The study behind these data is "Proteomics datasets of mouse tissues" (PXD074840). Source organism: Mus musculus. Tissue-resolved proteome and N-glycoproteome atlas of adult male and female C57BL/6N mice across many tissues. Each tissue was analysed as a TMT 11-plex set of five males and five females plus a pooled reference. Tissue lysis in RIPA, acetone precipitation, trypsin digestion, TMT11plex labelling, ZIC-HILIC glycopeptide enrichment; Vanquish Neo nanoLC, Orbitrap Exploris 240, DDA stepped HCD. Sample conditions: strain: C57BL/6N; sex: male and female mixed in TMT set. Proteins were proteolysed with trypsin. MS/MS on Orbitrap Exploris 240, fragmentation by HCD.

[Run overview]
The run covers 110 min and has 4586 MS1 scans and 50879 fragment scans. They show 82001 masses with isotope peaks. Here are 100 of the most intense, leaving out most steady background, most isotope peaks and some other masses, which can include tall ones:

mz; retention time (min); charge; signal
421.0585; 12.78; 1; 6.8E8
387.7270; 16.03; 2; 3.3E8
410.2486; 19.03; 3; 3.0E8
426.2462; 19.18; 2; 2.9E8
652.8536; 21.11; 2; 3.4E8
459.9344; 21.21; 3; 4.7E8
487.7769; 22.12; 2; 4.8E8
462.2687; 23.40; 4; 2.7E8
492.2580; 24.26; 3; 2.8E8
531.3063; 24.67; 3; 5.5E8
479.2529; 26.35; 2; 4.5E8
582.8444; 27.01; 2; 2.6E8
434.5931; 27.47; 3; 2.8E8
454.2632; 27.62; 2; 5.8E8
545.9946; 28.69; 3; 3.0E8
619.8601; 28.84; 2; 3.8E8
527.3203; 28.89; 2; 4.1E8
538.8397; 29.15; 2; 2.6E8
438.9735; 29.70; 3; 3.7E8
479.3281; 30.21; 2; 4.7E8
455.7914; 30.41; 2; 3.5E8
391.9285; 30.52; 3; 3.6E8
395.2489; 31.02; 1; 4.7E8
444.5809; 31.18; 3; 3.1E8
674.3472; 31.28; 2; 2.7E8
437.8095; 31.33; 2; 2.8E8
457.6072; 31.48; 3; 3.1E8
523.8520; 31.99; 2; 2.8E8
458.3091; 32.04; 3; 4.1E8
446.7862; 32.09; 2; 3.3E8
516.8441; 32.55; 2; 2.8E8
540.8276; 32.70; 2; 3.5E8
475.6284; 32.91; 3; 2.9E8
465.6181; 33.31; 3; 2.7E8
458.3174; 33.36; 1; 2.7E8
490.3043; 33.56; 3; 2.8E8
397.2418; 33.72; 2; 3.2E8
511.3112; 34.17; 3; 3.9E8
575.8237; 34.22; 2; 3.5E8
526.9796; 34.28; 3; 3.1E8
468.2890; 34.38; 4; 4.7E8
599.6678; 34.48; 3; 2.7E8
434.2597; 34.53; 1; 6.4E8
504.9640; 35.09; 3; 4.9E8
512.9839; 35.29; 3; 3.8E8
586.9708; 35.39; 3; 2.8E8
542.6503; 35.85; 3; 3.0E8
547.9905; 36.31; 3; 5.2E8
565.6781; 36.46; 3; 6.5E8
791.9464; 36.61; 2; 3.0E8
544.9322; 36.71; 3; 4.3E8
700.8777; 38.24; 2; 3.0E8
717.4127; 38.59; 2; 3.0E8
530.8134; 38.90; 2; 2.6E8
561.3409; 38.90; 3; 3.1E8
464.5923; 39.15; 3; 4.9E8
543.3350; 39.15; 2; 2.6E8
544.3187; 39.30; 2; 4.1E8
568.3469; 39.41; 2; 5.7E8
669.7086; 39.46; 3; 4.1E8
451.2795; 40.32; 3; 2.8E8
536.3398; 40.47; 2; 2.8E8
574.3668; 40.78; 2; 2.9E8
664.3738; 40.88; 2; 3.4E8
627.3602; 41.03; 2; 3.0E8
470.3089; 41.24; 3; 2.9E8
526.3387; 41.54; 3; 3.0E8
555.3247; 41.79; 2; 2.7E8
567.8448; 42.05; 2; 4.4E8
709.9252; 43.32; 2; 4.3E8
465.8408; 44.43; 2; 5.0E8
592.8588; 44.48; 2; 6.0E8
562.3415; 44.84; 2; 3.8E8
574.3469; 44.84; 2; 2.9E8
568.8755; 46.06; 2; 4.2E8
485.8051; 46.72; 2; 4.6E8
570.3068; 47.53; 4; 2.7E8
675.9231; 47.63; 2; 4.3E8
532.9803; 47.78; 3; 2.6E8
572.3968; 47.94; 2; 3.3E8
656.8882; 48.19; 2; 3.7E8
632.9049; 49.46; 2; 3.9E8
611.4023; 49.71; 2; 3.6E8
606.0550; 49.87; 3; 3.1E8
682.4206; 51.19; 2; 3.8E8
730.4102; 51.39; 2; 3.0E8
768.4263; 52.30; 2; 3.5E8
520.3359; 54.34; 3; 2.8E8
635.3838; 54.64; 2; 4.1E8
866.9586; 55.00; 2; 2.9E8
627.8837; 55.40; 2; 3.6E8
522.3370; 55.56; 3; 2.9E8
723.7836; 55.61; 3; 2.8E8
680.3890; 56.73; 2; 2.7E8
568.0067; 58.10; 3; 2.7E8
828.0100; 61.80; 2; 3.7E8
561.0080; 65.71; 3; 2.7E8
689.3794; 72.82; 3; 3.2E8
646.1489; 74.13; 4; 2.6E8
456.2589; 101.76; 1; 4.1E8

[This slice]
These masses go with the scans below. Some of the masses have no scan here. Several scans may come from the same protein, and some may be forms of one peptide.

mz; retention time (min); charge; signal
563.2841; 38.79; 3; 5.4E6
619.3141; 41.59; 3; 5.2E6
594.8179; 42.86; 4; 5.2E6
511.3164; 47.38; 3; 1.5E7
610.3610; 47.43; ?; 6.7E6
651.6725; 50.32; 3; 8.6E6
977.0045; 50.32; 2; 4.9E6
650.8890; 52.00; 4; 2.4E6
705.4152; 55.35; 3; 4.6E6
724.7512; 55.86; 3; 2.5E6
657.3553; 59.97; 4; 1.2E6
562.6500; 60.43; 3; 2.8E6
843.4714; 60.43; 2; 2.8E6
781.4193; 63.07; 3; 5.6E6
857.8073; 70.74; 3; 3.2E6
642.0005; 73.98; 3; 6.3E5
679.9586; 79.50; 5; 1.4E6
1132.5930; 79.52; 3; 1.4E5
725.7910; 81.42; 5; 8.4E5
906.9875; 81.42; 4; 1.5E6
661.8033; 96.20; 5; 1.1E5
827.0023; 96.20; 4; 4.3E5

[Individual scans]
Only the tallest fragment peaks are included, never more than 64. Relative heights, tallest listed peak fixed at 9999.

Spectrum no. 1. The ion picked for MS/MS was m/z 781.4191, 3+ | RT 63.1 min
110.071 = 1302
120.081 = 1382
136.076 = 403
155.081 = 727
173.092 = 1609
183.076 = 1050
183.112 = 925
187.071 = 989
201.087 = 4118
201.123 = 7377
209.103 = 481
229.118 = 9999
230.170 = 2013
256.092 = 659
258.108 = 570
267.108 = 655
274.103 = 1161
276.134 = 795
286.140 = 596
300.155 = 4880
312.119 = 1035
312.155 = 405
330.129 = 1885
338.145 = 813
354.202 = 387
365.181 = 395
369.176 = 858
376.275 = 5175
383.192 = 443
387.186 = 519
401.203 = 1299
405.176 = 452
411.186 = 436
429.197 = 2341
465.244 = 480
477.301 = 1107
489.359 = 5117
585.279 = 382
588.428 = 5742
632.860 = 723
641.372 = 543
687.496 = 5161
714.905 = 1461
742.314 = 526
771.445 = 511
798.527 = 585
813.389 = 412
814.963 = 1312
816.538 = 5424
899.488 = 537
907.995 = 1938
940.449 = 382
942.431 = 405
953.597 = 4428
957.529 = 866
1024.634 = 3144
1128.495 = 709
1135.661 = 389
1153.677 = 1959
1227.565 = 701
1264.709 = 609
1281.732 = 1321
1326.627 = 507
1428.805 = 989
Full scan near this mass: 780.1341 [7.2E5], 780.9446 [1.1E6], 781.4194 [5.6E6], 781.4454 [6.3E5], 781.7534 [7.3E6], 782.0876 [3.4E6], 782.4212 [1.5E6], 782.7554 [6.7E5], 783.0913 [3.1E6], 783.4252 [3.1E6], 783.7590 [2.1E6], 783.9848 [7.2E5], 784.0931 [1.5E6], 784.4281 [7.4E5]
What each peak is: y1 at 376.275; y2 at 489.359; y3 at 588.428; y4 at 687.496; y5 at 816.538; y6 at 953.597; y6++ at 477.301; y7 at 1024.634; y8 at 1153.677; y9 at 1281.732; y9++ at 641.372; y10 at 1428.805; y10++ at 714.905; y11++ at 771.445; y12++ at 814.963; y14++ at 907.995; y15++ at 957.529; b2 at 229.118; b3 at 300.155; b4 at 429.197; y5-H2O at 798.527; y8-H2O at 1135.661; y9-NH3 at 1264.709; y9-NH3++ at 632.860; y14-NH3++ at 899.488; b4-H2O at 411.186; a2 at 201.123; a4 at 401.203; int. EA-CO at 173.092; int. EA-H2O at 183.076; int. GE at 187.071; int. EA at 201.087; int. AH at 209.103; int. GES-H2O at 256.092; int. QE at 258.108; int. HE at 267.108; int. GES at 274.103; int. FQ at 276.134; int. EVG at 286.140; int. EAE-H2O at 312.119; int. EAE at 330.129; int. EAH at 338.145; int. GESL at 387.186; int. FQE at 405.176; int. HEVV at 465.244; immonium H at 110.071; immonium F at 120.081; cleaved tag at 230.170
Assignment: VEAEVGESLFQEAHEVVLK(tmt), confident, 99%

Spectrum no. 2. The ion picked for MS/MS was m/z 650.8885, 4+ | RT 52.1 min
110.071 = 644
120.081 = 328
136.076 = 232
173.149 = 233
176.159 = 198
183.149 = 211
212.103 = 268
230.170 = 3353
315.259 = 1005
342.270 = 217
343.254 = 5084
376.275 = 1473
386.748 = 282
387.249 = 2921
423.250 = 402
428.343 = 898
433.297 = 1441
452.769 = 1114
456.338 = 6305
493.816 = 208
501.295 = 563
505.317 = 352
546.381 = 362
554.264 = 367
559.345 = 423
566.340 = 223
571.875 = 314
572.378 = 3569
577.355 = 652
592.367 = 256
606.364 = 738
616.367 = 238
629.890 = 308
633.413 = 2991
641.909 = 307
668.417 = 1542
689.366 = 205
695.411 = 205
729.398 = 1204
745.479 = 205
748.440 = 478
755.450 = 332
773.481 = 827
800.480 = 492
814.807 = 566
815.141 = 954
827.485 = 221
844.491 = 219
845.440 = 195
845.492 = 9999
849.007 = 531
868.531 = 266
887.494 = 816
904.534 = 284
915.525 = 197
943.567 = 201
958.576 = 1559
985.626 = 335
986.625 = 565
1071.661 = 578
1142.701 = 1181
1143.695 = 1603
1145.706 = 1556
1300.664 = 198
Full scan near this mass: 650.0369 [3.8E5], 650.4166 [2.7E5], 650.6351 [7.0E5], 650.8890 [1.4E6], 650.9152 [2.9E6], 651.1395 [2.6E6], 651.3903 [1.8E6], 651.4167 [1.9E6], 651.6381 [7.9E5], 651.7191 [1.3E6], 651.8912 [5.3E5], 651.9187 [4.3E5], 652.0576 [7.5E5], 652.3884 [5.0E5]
What each peak is: y1 at 376.275; y2 at 505.317; y6++ at 572.378; y7++ at 629.890; y8++ at 695.411; y10++ at 800.480; y11++ at 849.007; y11+++ at 566.340; b3++ at 387.249; b4 at 904.534; b4++ at 452.769; b5++ at 501.295; b7++ at 606.364; b9++ at 729.398; int. PPLMD at 554.264; cleaved tag at 230.170
Assignment: (tmt)-AK(tmt)DMPPLMDPALK(tmt)EK(tmt), confident, 99%
Another precursor seems to contribute: (tmt)-LIPDSIGK(tmt)/2 at m/z 650.92, with y2 at 433.297; b2 at 456.338; y3 at 546.381; y4 at 633.413; b4 at 668.417; y5 at 748.440; b5 at 755.450; y6 at 845.492; b6 at 868.531; y7 at 958.576

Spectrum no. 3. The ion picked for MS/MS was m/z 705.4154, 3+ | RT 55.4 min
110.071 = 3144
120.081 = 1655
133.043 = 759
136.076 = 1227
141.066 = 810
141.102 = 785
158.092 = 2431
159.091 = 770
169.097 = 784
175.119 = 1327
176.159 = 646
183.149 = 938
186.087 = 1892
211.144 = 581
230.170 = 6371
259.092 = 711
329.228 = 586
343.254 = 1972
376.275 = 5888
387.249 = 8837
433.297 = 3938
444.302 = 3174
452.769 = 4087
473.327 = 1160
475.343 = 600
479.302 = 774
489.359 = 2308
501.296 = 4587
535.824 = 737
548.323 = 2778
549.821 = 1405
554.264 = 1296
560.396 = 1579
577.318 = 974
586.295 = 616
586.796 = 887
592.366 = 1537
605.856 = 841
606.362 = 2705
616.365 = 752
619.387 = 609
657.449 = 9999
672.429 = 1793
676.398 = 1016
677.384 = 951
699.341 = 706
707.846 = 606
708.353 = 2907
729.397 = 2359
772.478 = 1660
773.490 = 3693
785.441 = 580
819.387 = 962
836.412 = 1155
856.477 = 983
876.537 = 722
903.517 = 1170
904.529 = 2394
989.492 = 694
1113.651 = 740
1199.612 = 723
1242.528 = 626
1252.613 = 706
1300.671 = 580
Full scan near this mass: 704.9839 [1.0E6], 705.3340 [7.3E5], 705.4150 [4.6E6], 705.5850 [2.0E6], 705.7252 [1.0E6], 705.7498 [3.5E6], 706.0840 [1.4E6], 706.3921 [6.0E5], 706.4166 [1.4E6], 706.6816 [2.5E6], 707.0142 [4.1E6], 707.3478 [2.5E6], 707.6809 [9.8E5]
Relative to scan 2, the neutral mass is about 486.30 Da lighter. Shared peaks include that scan's b3++, b4, b4++, b5++, b7++, b9++ and y1. Moved by the same mass, divided by the ion's charge: scan 2's y6++ to 329.228 (y4++ here), y11++ to 605.856 (y9++ here).
What each peak is: y1 at 376.275; y2 at 489.359; y3 at 560.396; y4 at 657.449; y4++ at 329.228; y5 at 772.478; y6 at 903.517; y8 at 1113.651; y9++ at 605.856; b3 at 773.490; b3++ at 387.249; b4 at 904.529; b4++ at 452.769; b5++ at 501.296; b6++ at 549.821; b7++ at 606.362; b9++ at 729.397; y8-H2O++ at 548.323; a4 at 876.537; int. PA-CO at 141.102; int. PA at 169.097; int. PL-CO at 183.149; int. PL at 211.144; int. PPLMD at 554.264; cleaved tag at 230.170
Assignment: (tmt)-AK(tmt)DMPPLMDPALK(tmt), confident, 99%

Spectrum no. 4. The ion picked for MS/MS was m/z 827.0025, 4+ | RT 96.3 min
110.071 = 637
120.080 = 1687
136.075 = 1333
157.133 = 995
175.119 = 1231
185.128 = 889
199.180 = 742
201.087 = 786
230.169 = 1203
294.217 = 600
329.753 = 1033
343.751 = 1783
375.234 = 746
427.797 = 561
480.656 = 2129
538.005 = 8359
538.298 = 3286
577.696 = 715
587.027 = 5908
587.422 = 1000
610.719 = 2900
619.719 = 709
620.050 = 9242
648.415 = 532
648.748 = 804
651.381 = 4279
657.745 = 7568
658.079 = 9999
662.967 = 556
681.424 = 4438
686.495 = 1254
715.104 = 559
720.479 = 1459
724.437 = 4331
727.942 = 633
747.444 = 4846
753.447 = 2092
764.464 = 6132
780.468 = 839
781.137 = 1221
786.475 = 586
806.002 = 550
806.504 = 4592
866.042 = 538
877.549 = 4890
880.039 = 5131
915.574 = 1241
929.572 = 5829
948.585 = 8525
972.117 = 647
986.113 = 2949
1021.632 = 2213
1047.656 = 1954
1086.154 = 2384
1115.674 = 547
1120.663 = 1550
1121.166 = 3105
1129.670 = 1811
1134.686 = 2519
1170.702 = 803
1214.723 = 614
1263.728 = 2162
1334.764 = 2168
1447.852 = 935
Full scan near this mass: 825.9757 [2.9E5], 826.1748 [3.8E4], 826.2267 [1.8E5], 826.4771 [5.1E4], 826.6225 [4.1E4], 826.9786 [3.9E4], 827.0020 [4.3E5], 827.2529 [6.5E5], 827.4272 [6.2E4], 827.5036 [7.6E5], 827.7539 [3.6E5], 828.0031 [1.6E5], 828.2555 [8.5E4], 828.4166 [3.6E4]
What each peak is: y1 at 175.119; y3 at 375.234; y4 at 538.298; y5 at 651.381; y6 at 764.464; y7 at 877.549; y8 at 948.585; y9 at 1047.656; y10 at 1134.686; y11 at 1263.728; y12 at 1334.764; y13 at 1447.852; b1 at 587.422; b1++ at 294.217; b2 at 686.495; b2++ at 343.751; b4++ at 427.797; b6++ at 662.967; b7++ at 720.479; b7+++ at 480.656; b9++ at 806.504; b9+++ at 538.005; b10++ at 880.039; b10+++ at 587.027; b11++ at 929.572; b11+++ at 620.050; b12++ at 986.113; b12+++ at 657.745; b13++ at 1021.632; b13+++ at 681.424; b14++ at 1086.154; b15++ at 1129.670; b15+++ at 753.447; b16+++ at 786.475; b17++ at 1214.723; y6-NH3 at 747.444; b15-H2O++ at 1120.663; b15-NH3++ at 1121.166; int. AL-CO at 157.133; int. AL at 185.128; int. AE at 201.087; immonium F at 120.080; immonium Y at 136.075; cleaved tag at 230.169; b12+++ 13C at 658.079
Assignment: (tmt)-K(tmt)VPALK(tmt)DGDFVLAESVAILLYLSR, confident, 99%

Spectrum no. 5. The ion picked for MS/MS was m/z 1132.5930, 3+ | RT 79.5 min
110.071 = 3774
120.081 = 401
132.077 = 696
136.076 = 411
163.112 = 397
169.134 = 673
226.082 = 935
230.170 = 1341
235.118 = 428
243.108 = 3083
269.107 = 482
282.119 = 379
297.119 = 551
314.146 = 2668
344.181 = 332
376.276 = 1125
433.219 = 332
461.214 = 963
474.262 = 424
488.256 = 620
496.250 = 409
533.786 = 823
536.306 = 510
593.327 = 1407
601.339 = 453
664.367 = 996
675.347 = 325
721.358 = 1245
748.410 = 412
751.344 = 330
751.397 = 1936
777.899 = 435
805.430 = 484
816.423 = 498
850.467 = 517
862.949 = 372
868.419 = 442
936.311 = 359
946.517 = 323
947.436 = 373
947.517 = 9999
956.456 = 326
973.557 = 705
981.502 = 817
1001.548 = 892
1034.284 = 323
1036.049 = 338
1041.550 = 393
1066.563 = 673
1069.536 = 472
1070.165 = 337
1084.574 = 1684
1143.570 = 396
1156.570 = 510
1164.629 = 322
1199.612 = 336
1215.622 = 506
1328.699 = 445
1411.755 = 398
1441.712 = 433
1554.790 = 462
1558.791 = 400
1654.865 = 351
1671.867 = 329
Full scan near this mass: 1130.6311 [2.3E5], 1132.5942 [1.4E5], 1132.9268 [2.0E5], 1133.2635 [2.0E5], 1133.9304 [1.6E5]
What each peak is: y1 at 376.276; y2 at 536.306; y3 at 593.327; y4 at 664.367; y5 at 751.397; y6 at 850.467; y7 at 947.517; y7++ at 474.262; y8 at 1084.574; y9 at 1215.622; y10 at 1328.699; y12 at 1558.791; y13 at 1671.867; b2 at 243.108; b3 at 314.146; b4 at 461.214; b6 at 675.347; b9 at 956.456; b10 at 1069.536; b11 at 1156.570; b14 at 1441.712; b14++ at 721.358; b15 at 1554.790; b15++ at 777.899; b17++ at 862.949; y8-H2O at 1066.563; y8-H2O++ at 533.786; b2-NH3 at 226.082; b3-NH3 at 297.119; a4 at 433.219; a10 at 1041.550; int. HP at 235.118; int. MH at 269.107; int. GSH at 282.119; int. ITE at 344.181; immonium H at 110.071; immonium F at 120.081; cleaved tag at 230.170
Assignment: NQAFLTGSHISVADLVAITELMHPVSAGC(cam)K(tmt), confident, 99%

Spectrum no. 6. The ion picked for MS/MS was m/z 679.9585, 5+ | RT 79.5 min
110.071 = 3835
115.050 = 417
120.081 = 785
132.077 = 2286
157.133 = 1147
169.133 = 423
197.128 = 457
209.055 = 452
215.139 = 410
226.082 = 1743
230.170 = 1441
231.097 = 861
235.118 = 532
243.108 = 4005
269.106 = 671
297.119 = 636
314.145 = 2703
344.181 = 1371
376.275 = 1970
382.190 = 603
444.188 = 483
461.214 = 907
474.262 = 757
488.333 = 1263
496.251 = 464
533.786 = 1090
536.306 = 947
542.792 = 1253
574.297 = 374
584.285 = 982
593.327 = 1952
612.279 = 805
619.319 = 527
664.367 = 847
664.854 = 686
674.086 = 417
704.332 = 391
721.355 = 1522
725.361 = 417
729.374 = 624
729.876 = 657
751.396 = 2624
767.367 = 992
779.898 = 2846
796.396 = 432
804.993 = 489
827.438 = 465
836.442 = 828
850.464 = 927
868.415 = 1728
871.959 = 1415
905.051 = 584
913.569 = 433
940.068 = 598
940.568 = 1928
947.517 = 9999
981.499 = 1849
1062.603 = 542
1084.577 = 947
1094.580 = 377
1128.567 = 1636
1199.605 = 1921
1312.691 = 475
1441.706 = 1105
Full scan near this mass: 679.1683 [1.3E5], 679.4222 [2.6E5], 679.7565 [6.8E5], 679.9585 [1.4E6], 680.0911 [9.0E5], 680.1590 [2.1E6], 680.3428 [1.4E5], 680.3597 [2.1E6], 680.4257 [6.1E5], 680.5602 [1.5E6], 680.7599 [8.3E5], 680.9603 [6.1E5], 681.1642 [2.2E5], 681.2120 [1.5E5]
The same neutral mass as scan 5, at another charge and at about the same time. Recurring here: scan 5's y2, y3, y4, y5, y6, y7, y7++ and y8.
What each peak is: y1 at 376.275; y2 at 536.306; y3 at 593.327; y4 at 664.367; y5 at 751.396; y6 at 850.464; y7 at 947.517; y7++ at 474.262; y8 at 1084.577; y8++ at 542.792; y10++ at 664.854; y11++ at 729.374; y12++ at 779.898; y13++ at 836.442; y14++ at 871.959; y29+++ at 1094.580; b2 at 243.108; b3 at 314.145; b4 at 461.214; b5 at 574.297; b14 at 1441.706; b14++ at 721.355; b16++ at 827.438; y8-H2O++ at 533.786; b2-NH3 at 226.082; b3-NH3 at 297.119; b4-NH3 at 444.188; b12-H2O++ at 619.319; int. PV-CO at 169.133; int. PV at 197.128; int. LT at 215.139; int. TE at 231.097; int. HP at 235.118; int. MH at 269.106; int. ITE at 344.181; int. LMH at 382.190; immonium H at 110.071; immonium F at 120.081; cleaved tag at 230.170; y11++ 13C at 729.876
Assignment: NQAFLTGSHISVADLVAITELMHPVSAGC(cam)K(tmt), confident, 99%

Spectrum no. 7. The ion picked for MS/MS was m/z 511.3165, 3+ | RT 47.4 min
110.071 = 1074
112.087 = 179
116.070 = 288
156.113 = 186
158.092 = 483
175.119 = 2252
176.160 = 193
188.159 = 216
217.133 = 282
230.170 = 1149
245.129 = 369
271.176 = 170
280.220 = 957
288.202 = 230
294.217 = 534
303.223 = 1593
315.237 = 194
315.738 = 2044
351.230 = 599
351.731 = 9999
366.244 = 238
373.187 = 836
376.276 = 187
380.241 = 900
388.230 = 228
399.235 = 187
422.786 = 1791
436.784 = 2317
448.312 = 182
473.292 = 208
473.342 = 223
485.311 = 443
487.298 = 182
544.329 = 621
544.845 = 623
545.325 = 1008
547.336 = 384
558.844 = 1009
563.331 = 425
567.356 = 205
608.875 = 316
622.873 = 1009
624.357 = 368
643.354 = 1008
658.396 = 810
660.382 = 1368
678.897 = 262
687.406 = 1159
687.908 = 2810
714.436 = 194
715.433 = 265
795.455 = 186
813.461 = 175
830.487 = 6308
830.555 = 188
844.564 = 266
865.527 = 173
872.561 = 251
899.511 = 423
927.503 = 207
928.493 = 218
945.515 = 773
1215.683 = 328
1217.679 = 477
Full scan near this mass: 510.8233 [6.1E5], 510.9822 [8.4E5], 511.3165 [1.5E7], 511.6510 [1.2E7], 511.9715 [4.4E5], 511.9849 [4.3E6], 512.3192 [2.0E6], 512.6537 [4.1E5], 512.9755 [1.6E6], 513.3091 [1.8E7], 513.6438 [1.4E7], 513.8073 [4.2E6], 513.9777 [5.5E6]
What each peak is: y1 at 175.119; y2 at 288.202; y4 at 563.331; y5 at 660.382; y7 at 830.487; y8 at 945.515; b1++ at 294.217; b2++ at 351.731; b3++ at 380.241; b4 at 872.561; b4++ at 436.784; b5++ at 485.311; b6++ at 558.844; b7++ at 622.873; y1-NH3 at 158.092; y2-NH3 at 271.176; y3-NH3 at 399.235; y5-NH3 at 643.354; y7-NH3 at 813.461; y8-NH3 at 928.493; a4 at 844.564; int. PF-CO at 217.133; int. PF at 245.129; int. PFQ at 373.187; immonium R-NH3 at 112.087; cleaved tag at 230.170
Assignment: (tmt)-K(tmt)N(deam)GIPFQLR, confident, 99%

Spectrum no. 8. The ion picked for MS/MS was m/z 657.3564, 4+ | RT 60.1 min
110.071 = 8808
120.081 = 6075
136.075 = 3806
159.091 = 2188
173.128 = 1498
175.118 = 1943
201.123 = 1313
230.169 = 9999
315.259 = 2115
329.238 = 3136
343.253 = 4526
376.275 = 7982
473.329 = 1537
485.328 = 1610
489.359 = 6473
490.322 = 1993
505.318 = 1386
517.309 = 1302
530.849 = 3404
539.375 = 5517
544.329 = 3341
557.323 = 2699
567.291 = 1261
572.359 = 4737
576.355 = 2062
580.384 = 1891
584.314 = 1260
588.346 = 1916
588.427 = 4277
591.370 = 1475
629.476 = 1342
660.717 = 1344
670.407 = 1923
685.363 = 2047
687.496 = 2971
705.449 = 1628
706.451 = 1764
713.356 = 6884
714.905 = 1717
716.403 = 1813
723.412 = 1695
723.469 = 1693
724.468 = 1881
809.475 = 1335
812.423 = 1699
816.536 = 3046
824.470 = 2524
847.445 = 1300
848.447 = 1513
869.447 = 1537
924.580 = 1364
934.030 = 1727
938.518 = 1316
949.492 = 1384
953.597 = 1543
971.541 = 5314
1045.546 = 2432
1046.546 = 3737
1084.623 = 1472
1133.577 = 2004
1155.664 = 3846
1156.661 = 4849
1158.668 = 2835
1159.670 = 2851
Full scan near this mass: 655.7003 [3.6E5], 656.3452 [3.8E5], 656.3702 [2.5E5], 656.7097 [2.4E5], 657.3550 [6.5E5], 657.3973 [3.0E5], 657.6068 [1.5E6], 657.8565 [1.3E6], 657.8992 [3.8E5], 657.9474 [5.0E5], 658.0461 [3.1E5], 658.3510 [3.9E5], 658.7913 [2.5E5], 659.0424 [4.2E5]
Relative to scan 1, the neutral mass is about 284.16 Da heavier. Shared peaks include that scan's y1, y2, y3, y4, y5, y6 and y10++. Moved by the same mass: scan 1's b3 to 584.314 (b5 here), b4 to 713.356 (b6 here).
What each peak is: y1 at 376.275; y2 at 489.359; y3 at 588.427; y4 at 687.496; y5 at 816.536; y6 at 953.597; y10++ at 714.905; b5 at 584.314; b6 at 713.356; b7 at 812.423; b8 at 869.447; b5-NH3 at 567.291; a6 at 685.363; immonium H at 110.071; immonium F at 120.081; cleaved tag at 230.169
Assignment: QRVEAEVGESLFQEAHEVVLK(tmt), confident, 99%

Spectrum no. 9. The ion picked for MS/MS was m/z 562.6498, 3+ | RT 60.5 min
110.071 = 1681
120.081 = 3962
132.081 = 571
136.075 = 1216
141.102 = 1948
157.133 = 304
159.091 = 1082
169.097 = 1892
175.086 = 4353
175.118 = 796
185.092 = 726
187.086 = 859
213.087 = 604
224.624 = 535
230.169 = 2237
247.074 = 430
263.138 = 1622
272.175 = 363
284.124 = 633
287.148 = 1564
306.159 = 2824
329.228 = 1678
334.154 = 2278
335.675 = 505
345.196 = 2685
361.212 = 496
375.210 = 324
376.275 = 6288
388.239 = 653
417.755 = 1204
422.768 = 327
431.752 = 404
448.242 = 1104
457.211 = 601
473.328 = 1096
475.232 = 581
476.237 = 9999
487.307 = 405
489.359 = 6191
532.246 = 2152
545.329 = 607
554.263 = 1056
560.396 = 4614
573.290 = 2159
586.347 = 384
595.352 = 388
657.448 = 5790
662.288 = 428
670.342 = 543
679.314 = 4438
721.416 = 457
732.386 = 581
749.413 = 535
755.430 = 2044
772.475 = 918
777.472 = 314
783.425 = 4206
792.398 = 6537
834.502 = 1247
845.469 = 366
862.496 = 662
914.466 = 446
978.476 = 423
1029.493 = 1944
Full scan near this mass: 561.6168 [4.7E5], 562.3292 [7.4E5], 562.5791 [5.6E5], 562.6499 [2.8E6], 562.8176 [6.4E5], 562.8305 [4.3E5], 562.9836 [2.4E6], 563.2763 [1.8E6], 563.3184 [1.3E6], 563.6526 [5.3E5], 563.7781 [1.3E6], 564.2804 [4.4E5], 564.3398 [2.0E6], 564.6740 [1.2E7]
Compared with scan 3, this peptide measures about 428.30 Da lighter. The peaks in common include that scan's y1, y2, y3, y4, y4++ and y5. Shifted by that mass: that scan's b3 to 345.196 (b1 here), b4 to 476.237 (b2 here).
What each peak is: y1 at 376.275; y2 at 489.359; y3 at 560.396; y4 at 657.448; y4++ at 329.228; y5 at 772.475; b1 at 345.196; b2 at 476.237; b3 at 573.290; b4 at 670.342; b5 at 783.425; b6 at 914.466; b7 at 1029.493; a2 at 448.242; a5 at 755.430; int. PA-CO at 141.102; int. PA at 169.097; int. DP-CO at 185.092; int. DP at 213.087; int. MD at 247.074; int. DPA at 284.124; int. PLMD at 457.211; int. PPLMD at 554.263; cleaved tag at 230.169
Assignment: (tmt)-DMPPLMDPALK(tmt), confident, 99%

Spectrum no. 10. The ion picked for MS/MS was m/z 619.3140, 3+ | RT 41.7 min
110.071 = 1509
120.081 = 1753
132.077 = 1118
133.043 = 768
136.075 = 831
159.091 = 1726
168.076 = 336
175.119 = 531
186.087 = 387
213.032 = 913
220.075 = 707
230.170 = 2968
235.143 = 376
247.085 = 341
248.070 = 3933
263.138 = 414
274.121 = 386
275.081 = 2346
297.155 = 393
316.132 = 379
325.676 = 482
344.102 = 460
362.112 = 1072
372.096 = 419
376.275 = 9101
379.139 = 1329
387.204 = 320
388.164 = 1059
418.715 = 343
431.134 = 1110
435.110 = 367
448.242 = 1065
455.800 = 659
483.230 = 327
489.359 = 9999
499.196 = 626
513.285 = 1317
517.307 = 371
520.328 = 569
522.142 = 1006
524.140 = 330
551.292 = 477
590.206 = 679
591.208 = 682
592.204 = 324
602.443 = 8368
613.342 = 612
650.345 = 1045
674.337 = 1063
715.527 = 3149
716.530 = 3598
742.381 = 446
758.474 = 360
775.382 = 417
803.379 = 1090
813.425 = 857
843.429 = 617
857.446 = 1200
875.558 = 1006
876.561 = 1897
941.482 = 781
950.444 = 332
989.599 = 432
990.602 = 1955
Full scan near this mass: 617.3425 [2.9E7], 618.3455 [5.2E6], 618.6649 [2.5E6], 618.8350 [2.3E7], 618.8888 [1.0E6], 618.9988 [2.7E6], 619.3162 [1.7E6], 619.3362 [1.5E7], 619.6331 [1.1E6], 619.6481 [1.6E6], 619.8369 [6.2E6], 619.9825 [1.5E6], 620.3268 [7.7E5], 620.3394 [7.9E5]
What each peak is: y1 at 175.119; y4 at 517.307; y7 at 857.446; b3 at 513.285; b4 at 650.345; b4++ at 325.676; b5++ at 418.715; y6-H2O at 742.381; immonium H at 110.071; immonium Y at 136.075; immonium W at 159.091; cleaved tag at 230.170
Assignment: (tmt)-APDHWYPQDLQTR, fairly confident, 90%

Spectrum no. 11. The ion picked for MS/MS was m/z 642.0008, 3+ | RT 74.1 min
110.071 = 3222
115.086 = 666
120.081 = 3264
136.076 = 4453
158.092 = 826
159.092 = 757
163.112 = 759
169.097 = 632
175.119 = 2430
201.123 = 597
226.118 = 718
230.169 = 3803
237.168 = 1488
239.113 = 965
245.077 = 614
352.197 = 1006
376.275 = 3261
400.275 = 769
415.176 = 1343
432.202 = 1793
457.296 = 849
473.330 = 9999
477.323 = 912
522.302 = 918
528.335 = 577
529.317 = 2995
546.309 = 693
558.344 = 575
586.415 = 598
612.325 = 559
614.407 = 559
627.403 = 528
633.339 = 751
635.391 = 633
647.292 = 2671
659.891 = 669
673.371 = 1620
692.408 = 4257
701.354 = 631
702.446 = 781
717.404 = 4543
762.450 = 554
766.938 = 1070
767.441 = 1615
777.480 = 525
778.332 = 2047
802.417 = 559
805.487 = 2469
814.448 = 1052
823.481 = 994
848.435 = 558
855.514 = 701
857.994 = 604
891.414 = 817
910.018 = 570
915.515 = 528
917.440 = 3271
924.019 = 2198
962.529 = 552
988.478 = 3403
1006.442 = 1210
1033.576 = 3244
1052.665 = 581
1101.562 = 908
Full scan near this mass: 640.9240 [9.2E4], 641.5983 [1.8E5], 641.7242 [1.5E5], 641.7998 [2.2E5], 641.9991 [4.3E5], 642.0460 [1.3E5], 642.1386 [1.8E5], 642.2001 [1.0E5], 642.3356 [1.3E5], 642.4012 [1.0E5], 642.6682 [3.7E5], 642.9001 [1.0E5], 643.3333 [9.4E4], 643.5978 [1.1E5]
What each peak is: y1 at 175.119; y3 at 432.202; y5 at 647.292; y6 at 778.332; y7 at 891.414; y8 at 1006.442; b2 at 400.275; b3 at 529.317; b7 at 1033.576; y1-NH3 at 158.092; y3-NH3 at 415.176; immonium Y at 136.076; cleaved tag at 230.169
Assignment: (tmt)-GLELYLDLMSQPC(cam)R, confident, 99%

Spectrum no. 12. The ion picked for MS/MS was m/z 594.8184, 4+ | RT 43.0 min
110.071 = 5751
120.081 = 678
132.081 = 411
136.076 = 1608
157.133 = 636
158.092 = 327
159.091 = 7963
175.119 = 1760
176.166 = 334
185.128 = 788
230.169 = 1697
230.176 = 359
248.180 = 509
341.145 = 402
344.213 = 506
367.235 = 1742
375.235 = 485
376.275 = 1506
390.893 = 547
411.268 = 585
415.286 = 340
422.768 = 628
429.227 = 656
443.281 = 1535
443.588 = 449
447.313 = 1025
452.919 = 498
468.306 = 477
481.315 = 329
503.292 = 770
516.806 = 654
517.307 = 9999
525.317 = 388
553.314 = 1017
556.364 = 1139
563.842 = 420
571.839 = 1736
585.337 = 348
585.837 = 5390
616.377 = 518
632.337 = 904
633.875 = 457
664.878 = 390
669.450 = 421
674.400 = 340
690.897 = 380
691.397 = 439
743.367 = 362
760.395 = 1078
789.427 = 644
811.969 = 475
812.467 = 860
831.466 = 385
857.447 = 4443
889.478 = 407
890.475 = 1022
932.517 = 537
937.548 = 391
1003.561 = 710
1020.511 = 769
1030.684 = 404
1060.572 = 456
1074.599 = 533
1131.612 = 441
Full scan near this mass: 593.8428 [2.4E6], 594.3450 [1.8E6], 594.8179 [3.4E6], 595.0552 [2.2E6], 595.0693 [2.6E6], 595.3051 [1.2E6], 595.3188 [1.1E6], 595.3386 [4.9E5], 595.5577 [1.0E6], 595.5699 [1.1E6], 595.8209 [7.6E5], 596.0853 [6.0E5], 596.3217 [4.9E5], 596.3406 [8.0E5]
Compared with scan 10, the neutral mass is about 520.32 Da heavier. Shared peaks include scan 10's y1, y4 and y7. Moved by the same mass, divided by the ion's charge: that scan's b4++ to 585.837 (b6++ here).
What each peak is: y1 at 175.119; y4 at 517.307; y5 at 632.337; y6 at 760.395; y7 at 857.447; y7++ at 429.227; y8 at 1020.511; b3++ at 411.268; b6++ at 585.837; b6+++ at 390.893; b7+++ at 452.919; y1-NH3 at 158.092; y6-NH3 at 743.367; b2-NH3++ at 367.235; int. PQD at 341.145; immonium H at 110.071; immonium Y at 136.076; immonium W at 159.091; cleaved tag at 230.169
Assignment: (tmt)-YK(tmt)APDHWYPQDLQTR, confident, 99%

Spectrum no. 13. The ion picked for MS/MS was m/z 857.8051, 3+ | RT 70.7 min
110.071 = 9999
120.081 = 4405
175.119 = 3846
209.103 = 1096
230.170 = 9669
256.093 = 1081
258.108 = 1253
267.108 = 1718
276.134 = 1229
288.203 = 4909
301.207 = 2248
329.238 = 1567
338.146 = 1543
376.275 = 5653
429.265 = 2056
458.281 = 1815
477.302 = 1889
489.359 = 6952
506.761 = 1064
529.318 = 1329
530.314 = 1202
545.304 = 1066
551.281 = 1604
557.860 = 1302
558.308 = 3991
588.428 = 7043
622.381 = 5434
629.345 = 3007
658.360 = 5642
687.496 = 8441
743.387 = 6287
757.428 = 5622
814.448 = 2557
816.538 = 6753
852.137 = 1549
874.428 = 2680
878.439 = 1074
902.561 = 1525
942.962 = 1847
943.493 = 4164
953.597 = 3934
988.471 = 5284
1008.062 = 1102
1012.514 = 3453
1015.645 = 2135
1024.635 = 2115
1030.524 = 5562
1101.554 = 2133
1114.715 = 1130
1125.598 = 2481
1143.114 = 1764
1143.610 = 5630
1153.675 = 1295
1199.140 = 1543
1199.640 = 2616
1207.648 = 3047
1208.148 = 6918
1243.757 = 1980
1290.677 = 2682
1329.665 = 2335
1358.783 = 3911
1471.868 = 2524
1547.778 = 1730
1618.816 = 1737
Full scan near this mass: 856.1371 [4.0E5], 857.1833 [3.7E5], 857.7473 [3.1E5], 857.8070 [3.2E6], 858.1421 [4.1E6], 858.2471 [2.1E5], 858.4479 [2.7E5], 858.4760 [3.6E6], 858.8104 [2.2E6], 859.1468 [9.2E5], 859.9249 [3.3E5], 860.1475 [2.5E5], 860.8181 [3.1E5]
Relative to scan 1, this peptide measures about 229.16 Da heavier. Shared peaks include that scan's y2, y3, y4, y5, y6, y6++, y7 and y8. Shifted by that mass: scan 1's b2 to 458.281, b3 to 529.318, b4 to 658.360.
What each peak is: y1 at 376.275; y2 at 489.359; y3 at 588.428; y4 at 687.496; y5 at 816.538; y6 at 953.597; y6++ at 477.302; y7 at 1024.635; y8 at 1153.675; b1 at 329.238; b2 at 458.281; b3 at 529.318; b4 at 658.360; b5 at 757.428; b6 at 814.448; b7 at 943.493; b8 at 1030.524; b9 at 1143.610; b10 at 1290.677; b12 at 1547.778; b13 at 1618.816; b14++ at 878.439; b15++ at 942.962; b8-H2O at 1012.514; b9-H2O at 1125.598; p-NH3+++ at 852.137; int. AH at 209.103; int. QE at 258.108; int. HE at 267.108; int. FQ at 276.134; int. EAH at 338.146; immonium H at 110.071; immonium F at 120.081; cleaved tag at 230.170
Assignment: (tmt)-VEAEVGESLFQEAHEVVLK(tmt), confident, 99%

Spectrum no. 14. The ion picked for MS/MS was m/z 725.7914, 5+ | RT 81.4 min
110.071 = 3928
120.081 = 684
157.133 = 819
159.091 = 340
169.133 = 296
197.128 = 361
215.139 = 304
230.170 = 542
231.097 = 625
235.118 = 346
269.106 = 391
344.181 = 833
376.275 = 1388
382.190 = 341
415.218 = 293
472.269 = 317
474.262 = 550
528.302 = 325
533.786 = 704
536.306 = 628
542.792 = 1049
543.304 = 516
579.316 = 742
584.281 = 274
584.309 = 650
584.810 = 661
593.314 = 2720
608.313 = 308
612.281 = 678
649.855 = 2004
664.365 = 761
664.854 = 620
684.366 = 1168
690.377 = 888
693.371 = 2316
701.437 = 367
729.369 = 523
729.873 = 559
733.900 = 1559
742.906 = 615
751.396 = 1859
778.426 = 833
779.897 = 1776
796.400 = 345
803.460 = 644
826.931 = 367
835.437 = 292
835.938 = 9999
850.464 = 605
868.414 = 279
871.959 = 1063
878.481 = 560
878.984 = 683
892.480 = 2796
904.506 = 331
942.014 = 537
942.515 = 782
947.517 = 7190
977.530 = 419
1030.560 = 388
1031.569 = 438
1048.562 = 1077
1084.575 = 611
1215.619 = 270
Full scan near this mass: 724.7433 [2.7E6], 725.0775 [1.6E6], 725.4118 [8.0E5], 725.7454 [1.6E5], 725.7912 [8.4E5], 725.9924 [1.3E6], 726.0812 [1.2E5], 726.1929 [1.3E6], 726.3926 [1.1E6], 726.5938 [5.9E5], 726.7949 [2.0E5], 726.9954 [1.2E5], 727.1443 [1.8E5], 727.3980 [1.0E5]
Compared with scan 5, this peptide measures about 229.16 Da heavier. The peaks in common include scan 5's y2, y4, y5, y6, y7, y7++, y8 and y9. Moved by the same mass, divided by the ion's charge: scan 5's b2 to 472.269, b3 to 543.304, b4 to 690.377, b6 to 904.506, b14++ to 835.938.
What each peak is: y1 at 376.275; y2 at 536.306; y4 at 664.365; y5 at 751.396; y6 at 850.464; y7 at 947.517; y7++ at 474.262; y8 at 1084.575; y8++ at 542.792; y9 at 1215.619; y9++ at 608.313; y10++ at 664.854; y11++ at 729.369; y12++ at 779.897; y14++ at 871.959; b2 at 472.269; b3 at 543.304; b4 at 690.377; b5 at 803.460; b6 at 904.506; b8 at 1048.562; b9++ at 593.314; b10++ at 649.855; b11++ at 693.371; b12++ at 742.906; b13++ at 778.426; b14++ at 835.938; b15++ at 892.480; b16++ at 942.014; b17++ at 977.530; y8-H2O++ at 533.786; b9-H2O++ at 584.309; b11-H2O++ at 684.366; b12-H2O++ at 733.900; b14-H2O++ at 826.931; int. PV-CO at 169.133; int. PV at 197.128; int. LT at 215.139; int. TE at 231.097; int. HP at 235.118; int. MH at 269.106; int. ITE at 344.181; int. LMH at 382.190; int. AITE at 415.218; immonium H at 110.071; immonium F at 120.081; cleaved tag at 230.170; b9-H2O++ 13C at 584.810; y11++ 13C at 729.873; b16++ 13C at 942.515
Assignment: (tmt)-NQAFLTGSHISVADLVAITELMHPVSAGC(cam)K(tmt), confident, 99%

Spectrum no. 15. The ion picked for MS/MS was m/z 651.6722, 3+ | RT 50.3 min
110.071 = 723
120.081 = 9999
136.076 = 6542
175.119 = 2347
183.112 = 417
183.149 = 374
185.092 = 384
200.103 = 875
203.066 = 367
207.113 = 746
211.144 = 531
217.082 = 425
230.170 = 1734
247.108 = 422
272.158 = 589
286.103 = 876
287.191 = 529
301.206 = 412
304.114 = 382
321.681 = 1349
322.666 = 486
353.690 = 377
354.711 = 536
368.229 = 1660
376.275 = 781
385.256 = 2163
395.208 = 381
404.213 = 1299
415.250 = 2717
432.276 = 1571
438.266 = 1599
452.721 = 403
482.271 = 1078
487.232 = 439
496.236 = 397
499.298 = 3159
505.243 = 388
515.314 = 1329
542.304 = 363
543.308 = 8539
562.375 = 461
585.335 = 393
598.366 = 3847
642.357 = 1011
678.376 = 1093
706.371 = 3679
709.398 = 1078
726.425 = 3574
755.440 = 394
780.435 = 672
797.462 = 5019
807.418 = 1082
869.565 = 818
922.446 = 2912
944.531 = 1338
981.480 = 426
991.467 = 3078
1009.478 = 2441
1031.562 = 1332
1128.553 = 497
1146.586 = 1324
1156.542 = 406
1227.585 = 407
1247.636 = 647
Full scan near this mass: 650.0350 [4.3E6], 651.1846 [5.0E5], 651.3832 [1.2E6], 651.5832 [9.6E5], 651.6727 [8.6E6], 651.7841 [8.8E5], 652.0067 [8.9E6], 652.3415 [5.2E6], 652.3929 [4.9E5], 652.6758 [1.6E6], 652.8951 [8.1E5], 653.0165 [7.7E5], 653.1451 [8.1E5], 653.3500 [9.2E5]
What each peak is: y1 at 175.119; y3 at 385.256; y4 at 499.298; y5 at 598.366; y6 at 726.425; y7 at 797.462; y8 at 944.531; y9 at 1031.562; y10 at 1146.586; y11 at 1247.636; b1 at 287.191; b2 at 415.250; b3 at 543.308; b4 at 706.371; b5 at 807.418; b6 at 922.446; b7 at 1009.478; b8 at 1156.542; b9 at 1227.585; y3-NH3 at 368.229; y4-NH3 at 482.271; y6-NH3 at 709.398; y7-NH3 at 780.435; b7-H2O at 991.467; a3 at 515.314; a4 at 678.376; a7 at 981.480; a8 at 1128.553; int. PL-CO at 183.149; int. AQ at 200.103; int. DS at 203.066; int. PL at 211.144; int. TD at 217.082; int. TDS-H2O at 286.103; int. TDS at 304.114; immonium F at 120.081; immonium Y at 136.076; cleaved tag at 230.170
Assignment: (tmt)-GQQYTDSFAQVNPLR, confident, 99%

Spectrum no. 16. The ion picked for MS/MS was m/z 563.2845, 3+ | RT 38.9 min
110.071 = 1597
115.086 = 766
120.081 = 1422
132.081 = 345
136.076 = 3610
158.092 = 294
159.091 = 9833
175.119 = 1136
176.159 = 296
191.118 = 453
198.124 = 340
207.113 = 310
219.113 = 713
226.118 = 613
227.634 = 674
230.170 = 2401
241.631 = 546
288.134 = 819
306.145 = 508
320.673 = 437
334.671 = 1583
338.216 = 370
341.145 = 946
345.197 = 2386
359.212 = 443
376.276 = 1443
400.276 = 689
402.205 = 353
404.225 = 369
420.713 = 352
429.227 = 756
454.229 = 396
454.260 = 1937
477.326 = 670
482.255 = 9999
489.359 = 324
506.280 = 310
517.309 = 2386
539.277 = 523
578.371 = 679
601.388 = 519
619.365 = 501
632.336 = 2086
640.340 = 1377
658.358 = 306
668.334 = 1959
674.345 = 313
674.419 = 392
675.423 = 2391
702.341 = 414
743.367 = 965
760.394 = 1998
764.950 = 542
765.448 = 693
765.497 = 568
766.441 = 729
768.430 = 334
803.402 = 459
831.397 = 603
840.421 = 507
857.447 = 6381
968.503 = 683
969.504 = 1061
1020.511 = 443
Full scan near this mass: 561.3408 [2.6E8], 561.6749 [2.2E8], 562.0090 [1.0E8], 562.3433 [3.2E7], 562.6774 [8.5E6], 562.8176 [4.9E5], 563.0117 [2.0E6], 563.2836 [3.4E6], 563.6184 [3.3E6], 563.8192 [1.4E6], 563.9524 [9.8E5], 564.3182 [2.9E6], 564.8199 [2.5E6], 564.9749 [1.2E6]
Compared with scan 10, this peptide measures about 168.09 Da lighter. Shared peaks include scan 10's y1, y4 and y7. Moved by the same mass, divided by the ion's charge: that scan's b3 to 345.197 (b1 here), b4 to 482.255 (b2 here), b4++ to 241.631 (b2++ here), b5++ to 334.671 (b3++ here).
What each peak is: y1 at 175.119; y3 at 404.225; y4 at 517.309; y5 at 632.336; y6 at 760.394; y7 at 857.447; y7++ at 429.227; y8 at 1020.511; b1 at 345.197; b2 at 482.255; b2++ at 241.631; b3 at 668.334; b3++ at 334.671; b4 at 831.397; y1-NH3 at 158.092; y6-NH3 at 743.367; y7-NH3 at 840.421; y7-NH3++ at 420.713; a2 at 454.260; a3 at 640.340; a4 at 803.402; int. PQ-CO at 198.124; int. PQ at 226.118; int. PQD at 341.145; int. PQDL at 454.229; immonium H at 110.071; immonium Y at 136.076; immonium W at 159.091; cleaved tag at 230.170
Assignment: (tmt)-DHWYPQDLQTR, confident, 99%

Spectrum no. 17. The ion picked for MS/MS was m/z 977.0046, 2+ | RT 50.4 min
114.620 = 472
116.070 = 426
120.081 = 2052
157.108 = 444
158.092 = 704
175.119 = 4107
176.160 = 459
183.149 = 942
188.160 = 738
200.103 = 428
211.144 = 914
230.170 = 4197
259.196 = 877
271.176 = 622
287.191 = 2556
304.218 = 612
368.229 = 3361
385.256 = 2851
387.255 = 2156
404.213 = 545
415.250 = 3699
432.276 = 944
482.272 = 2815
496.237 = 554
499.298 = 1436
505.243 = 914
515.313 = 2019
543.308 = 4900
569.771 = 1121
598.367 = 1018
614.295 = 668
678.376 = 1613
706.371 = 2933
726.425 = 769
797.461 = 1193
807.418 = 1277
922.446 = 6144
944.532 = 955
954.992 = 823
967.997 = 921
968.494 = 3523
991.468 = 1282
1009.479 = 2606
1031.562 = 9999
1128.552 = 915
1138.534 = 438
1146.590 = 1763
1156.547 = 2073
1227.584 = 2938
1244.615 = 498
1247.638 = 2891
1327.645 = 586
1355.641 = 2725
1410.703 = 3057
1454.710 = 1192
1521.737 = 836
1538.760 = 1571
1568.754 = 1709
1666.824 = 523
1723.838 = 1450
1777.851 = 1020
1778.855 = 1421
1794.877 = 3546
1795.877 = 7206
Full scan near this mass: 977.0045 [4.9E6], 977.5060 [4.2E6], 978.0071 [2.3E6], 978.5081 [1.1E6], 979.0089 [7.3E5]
Same neutral mass as scan 15, at another charge and at about the same time. Shared peaks include scan 15's y4, y5, y6, y7, y8, y9, y10 and y11.
What each peak is: y1 at 175.119; y3 at 385.256; y4 at 499.298; y5 at 598.367; y6 at 726.425; y7 at 797.461; y8 at 944.532; y9 at 1031.562; y10 at 1146.590; y11 at 1247.638; y12 at 1410.703; y13 at 1538.760; y14 at 1666.824; b1 at 287.191; b2 at 415.250; b3 at 543.308; b4 at 706.371; b5 at 807.418; b6 at 922.446; b7 at 1009.479; b8 at 1156.547; b9 at 1227.584; b10 at 1355.641; b11 at 1454.710; b12 at 1568.754; y1-H2O at 157.108; y1-NH3 at 158.092; y2-NH3 at 271.176; y3-NH3 at 368.229; y4-NH3 at 482.272; y13-NH3 at 1521.737; b7-H2O at 991.468; b8-H2O at 1138.534; a1 at 259.196; a2 at 387.255; a3 at 515.313; a4 at 678.376; a8 at 1128.552; a10 at 1327.645; p-H2O++ at 967.997; p-NH3++ at 968.494; int. PL-CO at 183.149; int. AQ at 200.103; int. PL at 211.144; immonium F at 120.081; cleaved tag at 230.170
Assignment: (tmt)-GQQYTDSFAQVNPLR, confident, 99%

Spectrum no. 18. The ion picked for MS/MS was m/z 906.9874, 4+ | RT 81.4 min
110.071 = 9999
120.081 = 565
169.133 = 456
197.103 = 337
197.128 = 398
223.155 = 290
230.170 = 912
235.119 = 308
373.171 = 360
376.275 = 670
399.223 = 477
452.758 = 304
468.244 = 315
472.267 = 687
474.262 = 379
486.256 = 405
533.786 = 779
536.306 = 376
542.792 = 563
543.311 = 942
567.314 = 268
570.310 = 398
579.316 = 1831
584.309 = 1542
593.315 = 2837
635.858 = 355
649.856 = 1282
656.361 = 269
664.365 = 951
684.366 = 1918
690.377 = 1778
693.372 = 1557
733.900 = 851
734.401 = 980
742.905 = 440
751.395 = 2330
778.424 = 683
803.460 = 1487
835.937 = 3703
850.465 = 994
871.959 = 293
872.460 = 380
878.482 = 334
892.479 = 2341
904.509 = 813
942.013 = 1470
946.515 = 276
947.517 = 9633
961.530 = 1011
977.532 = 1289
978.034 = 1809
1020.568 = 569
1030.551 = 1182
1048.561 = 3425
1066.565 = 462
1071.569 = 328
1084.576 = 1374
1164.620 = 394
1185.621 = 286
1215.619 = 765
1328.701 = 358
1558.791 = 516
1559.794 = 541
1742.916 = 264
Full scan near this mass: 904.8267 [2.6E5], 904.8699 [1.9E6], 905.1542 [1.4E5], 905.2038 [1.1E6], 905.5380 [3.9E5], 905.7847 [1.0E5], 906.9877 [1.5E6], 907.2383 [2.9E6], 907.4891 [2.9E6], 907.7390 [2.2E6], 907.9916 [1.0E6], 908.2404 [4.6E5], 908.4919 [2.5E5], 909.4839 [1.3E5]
The same neutral mass as scan 14, at another charge and at about the same time. Shared peaks include scan 14's y5, y6, y7, y7++, y8, y8++, y9 and y14++.
What each peak is: y1 at 376.275; y2 at 536.306; y4 at 664.365; y5 at 751.395; y6 at 850.465; y7 at 947.517; y7++ at 474.262; y8 at 1084.576; y8++ at 542.792; y9 at 1215.619; y10 at 1328.701; y12 at 1558.791; y14 at 1742.916; y14++ at 871.959; y16++ at 978.034; b2 at 472.267; b3 at 543.311; b4 at 690.377; b5 at 803.460; b6 at 904.509; b7 at 961.530; b8 at 1048.561; b9 at 1185.621; b9++ at 593.315; b10++ at 649.856; b11++ at 693.372; b12++ at 742.905; b13++ at 778.424; b14++ at 835.937; b15++ at 892.479; b16++ at 942.013; b17++ at 977.532; b28+++ at 1030.551; y8-H2O at 1066.565; y8-H2O++ at 533.786; b9-H2O++ at 584.309; b11-H2O++ at 684.366; b12-H2O++ at 733.900; a8 at 1020.568; int. PV-CO at 169.133; int. PV at 197.128; int. HP at 235.119; int. SVAD at 373.171; int. VADL at 399.223; immonium H at 110.071; immonium F at 120.081; cleaved tag at 230.170; b12-H2O++ 13C at 734.401; y14++ 13C at 872.460; y12 13C at 1559.794
Assignment: (tmt)-NQAFLTGSHISVADLVAITELMHPVSAGC(cam)K(tmt), confident, 99%

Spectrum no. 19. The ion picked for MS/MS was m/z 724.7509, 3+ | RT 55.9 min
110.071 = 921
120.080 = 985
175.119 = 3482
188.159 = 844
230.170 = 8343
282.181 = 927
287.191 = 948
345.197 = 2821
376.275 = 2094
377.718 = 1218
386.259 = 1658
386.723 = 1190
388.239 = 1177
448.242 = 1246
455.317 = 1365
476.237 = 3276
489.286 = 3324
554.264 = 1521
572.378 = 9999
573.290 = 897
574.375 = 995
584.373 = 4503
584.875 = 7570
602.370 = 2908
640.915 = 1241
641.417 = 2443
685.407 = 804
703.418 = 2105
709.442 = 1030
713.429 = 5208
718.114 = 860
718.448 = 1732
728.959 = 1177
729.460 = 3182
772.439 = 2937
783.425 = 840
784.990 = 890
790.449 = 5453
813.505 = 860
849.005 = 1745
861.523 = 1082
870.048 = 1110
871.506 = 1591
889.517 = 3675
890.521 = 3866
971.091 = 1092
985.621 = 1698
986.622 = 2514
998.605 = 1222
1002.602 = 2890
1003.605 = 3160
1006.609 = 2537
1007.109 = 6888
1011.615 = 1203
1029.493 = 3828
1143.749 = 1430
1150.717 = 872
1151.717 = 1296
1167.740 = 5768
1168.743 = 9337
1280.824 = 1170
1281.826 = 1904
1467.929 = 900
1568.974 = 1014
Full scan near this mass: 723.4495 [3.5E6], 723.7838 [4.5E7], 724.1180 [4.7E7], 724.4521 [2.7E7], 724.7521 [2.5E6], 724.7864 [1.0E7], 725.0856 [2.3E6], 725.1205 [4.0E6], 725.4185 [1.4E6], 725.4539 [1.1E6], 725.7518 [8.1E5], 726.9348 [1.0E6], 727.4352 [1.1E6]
Relative to scan 2, the neutral mass is about 428.29 Da lighter. The peaks in common include that scan's y1, y6++ and y11++. Moved by the same mass: scan 2's b4 to 476.237 (b2 here).
What each peak is: y1 at 376.275; y6 at 1143.749; y6++ at 572.378; y11++ at 849.005; b1 at 345.197; b2 at 476.237; b3 at 573.290; b5 at 783.425; b7 at 1029.493; a2 at 448.242; cleaved tag at 230.170
Assignment: (tmt)-DMPPLMDPALK(tmt)EK(tmt), confident, 99%
Another precursor seems to contribute: (tmt)-GTTITSVLPK(tmt)PALVASR/3 at m/z 723.78, with y1 at 175.119; b2 at 388.239; b3 at 489.286; b4 at 602.370; b5 at 703.418; y7 at 713.429; b6 at 790.449; b7 at 889.517; b8 at 1002.602; y9 at 1167.740; y10 at 1280.824

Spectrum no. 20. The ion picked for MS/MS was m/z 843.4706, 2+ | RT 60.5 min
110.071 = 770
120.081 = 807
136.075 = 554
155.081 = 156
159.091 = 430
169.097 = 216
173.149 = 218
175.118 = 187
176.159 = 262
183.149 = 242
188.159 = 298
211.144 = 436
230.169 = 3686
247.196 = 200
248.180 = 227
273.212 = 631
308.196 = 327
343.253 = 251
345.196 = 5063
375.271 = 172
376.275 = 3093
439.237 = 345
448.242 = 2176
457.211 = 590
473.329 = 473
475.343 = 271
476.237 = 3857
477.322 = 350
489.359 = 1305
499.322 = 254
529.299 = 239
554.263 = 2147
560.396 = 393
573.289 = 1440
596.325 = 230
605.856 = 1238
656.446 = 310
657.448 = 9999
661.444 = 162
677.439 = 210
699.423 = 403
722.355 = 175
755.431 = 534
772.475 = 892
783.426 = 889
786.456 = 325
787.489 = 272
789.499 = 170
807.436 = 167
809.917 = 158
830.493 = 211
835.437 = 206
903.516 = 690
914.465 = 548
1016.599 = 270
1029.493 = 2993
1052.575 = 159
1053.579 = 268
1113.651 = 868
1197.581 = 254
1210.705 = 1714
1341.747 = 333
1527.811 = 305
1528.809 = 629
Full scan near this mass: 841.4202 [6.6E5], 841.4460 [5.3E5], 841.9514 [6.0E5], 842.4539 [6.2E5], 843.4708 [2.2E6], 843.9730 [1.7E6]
The same neutral mass as scan 9, in a different charge state and at about the same time. Recurring here: that scan's b5, b6, b7, y1, y2, y3, y4 and y5.
What each peak is: y1 at 376.275; y2 at 489.359; y3 at 560.396; y4 at 657.448; y5 at 772.475; y6 at 903.516; y7 at 1016.599; y8 at 1113.651; y9 at 1210.705; y9++ at 605.856; y10 at 1341.747; b1 at 345.196; b2 at 476.237; b3 at 573.289; b5 at 783.426; b6 at 914.465; b7 at 1029.493; b9 at 1197.581; a2 at 448.242; a5 at 755.431; int. PA at 169.097; int. PL-CO at 183.149; int. PL at 211.144; int. PPL at 308.196; int. MPPL at 439.237; int. PLMD at 457.211; int. PPLMD at 554.263; cleaved tag at 230.169
Assignment: (tmt)-DMPPLMDPALK(tmt), confident, 99%

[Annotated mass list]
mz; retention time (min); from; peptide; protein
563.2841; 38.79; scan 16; (tmt)-DHWYPQDLQTR; Gstt3
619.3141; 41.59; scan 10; (tmt)-APDHWYPQDLQTR; Gstt3
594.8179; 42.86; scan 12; (tmt)-YK(tmt)APDHWYPQDLQTR; Gstt3
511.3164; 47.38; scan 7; (tmt)-K(tmt)N(deam)GIPFQLR; Gstt3
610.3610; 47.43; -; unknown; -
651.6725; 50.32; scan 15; (tmt)-GQQYTDSFAQVNPLR; Gstt3
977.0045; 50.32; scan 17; (tmt)-GQQYTDSFAQVNPLR; Gstt3
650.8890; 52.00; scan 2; (tmt)-AK(tmt)DMPPLMDPALK(tmt)EK(tmt); Gstt3
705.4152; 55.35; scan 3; (tmt)-AK(tmt)DMPPLMDPALK(tmt); Gstt3
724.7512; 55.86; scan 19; (tmt)-DMPPLMDPALK(tmt)EK(tmt); Gstt3
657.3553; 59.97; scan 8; QRVEAEVGESLFQEAHEVVLK(tmt); Gstt3
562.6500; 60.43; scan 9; (tmt)-DMPPLMDPALK(tmt); Gstt3
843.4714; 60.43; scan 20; (tmt)-DMPPLMDPALK(tmt); Gstt3
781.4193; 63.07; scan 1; VEAEVGESLFQEAHEVVLK(tmt); Gstt3
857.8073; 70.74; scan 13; (tmt)-VEAEVGESLFQEAHEVVLK(tmt); Gstt3
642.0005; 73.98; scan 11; (tmt)-GLELYLDLMSQPC(cam)R; Gstt3
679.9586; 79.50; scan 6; NQAFLTGSHISVADLVAITELMHPVSAGC(cam)K(tmt); Gstt3
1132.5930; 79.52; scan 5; NQAFLTGSHISVADLVAITELMHPVSAGC(cam)K(tmt); Gstt3
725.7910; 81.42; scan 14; (tmt)-NQAFLTGSHISVADLVAITELMHPVSAGC(cam)K(tmt); Gstt3
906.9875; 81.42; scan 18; (tmt)-NQAFLTGSHISVADLVAITELMHPVSAGC(cam)K(tmt); Gstt3
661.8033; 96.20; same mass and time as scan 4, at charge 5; (tmt)-K(tmt)VPALK(tmt)DGDFVLAESVAILLYLSR; Gstt3
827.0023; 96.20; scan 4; (tmt)-K(tmt)VPALK(tmt)DGDFVLAESVAILLYLSR; Gstt3

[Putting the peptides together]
- Scans 1, 2, 3, 4, 5, 6, 7, 8, 9, 10, 11, 12, 13, 14, 15, 16, 17, 18, 19 and 20: 14 peptides of Glutathione S-transferase theta-3 (Gstt3, Q99L20). These scans cover residues 2-15, 23-31, 38-76, 78-92, 154-183 and 196-231 of its 241 residues.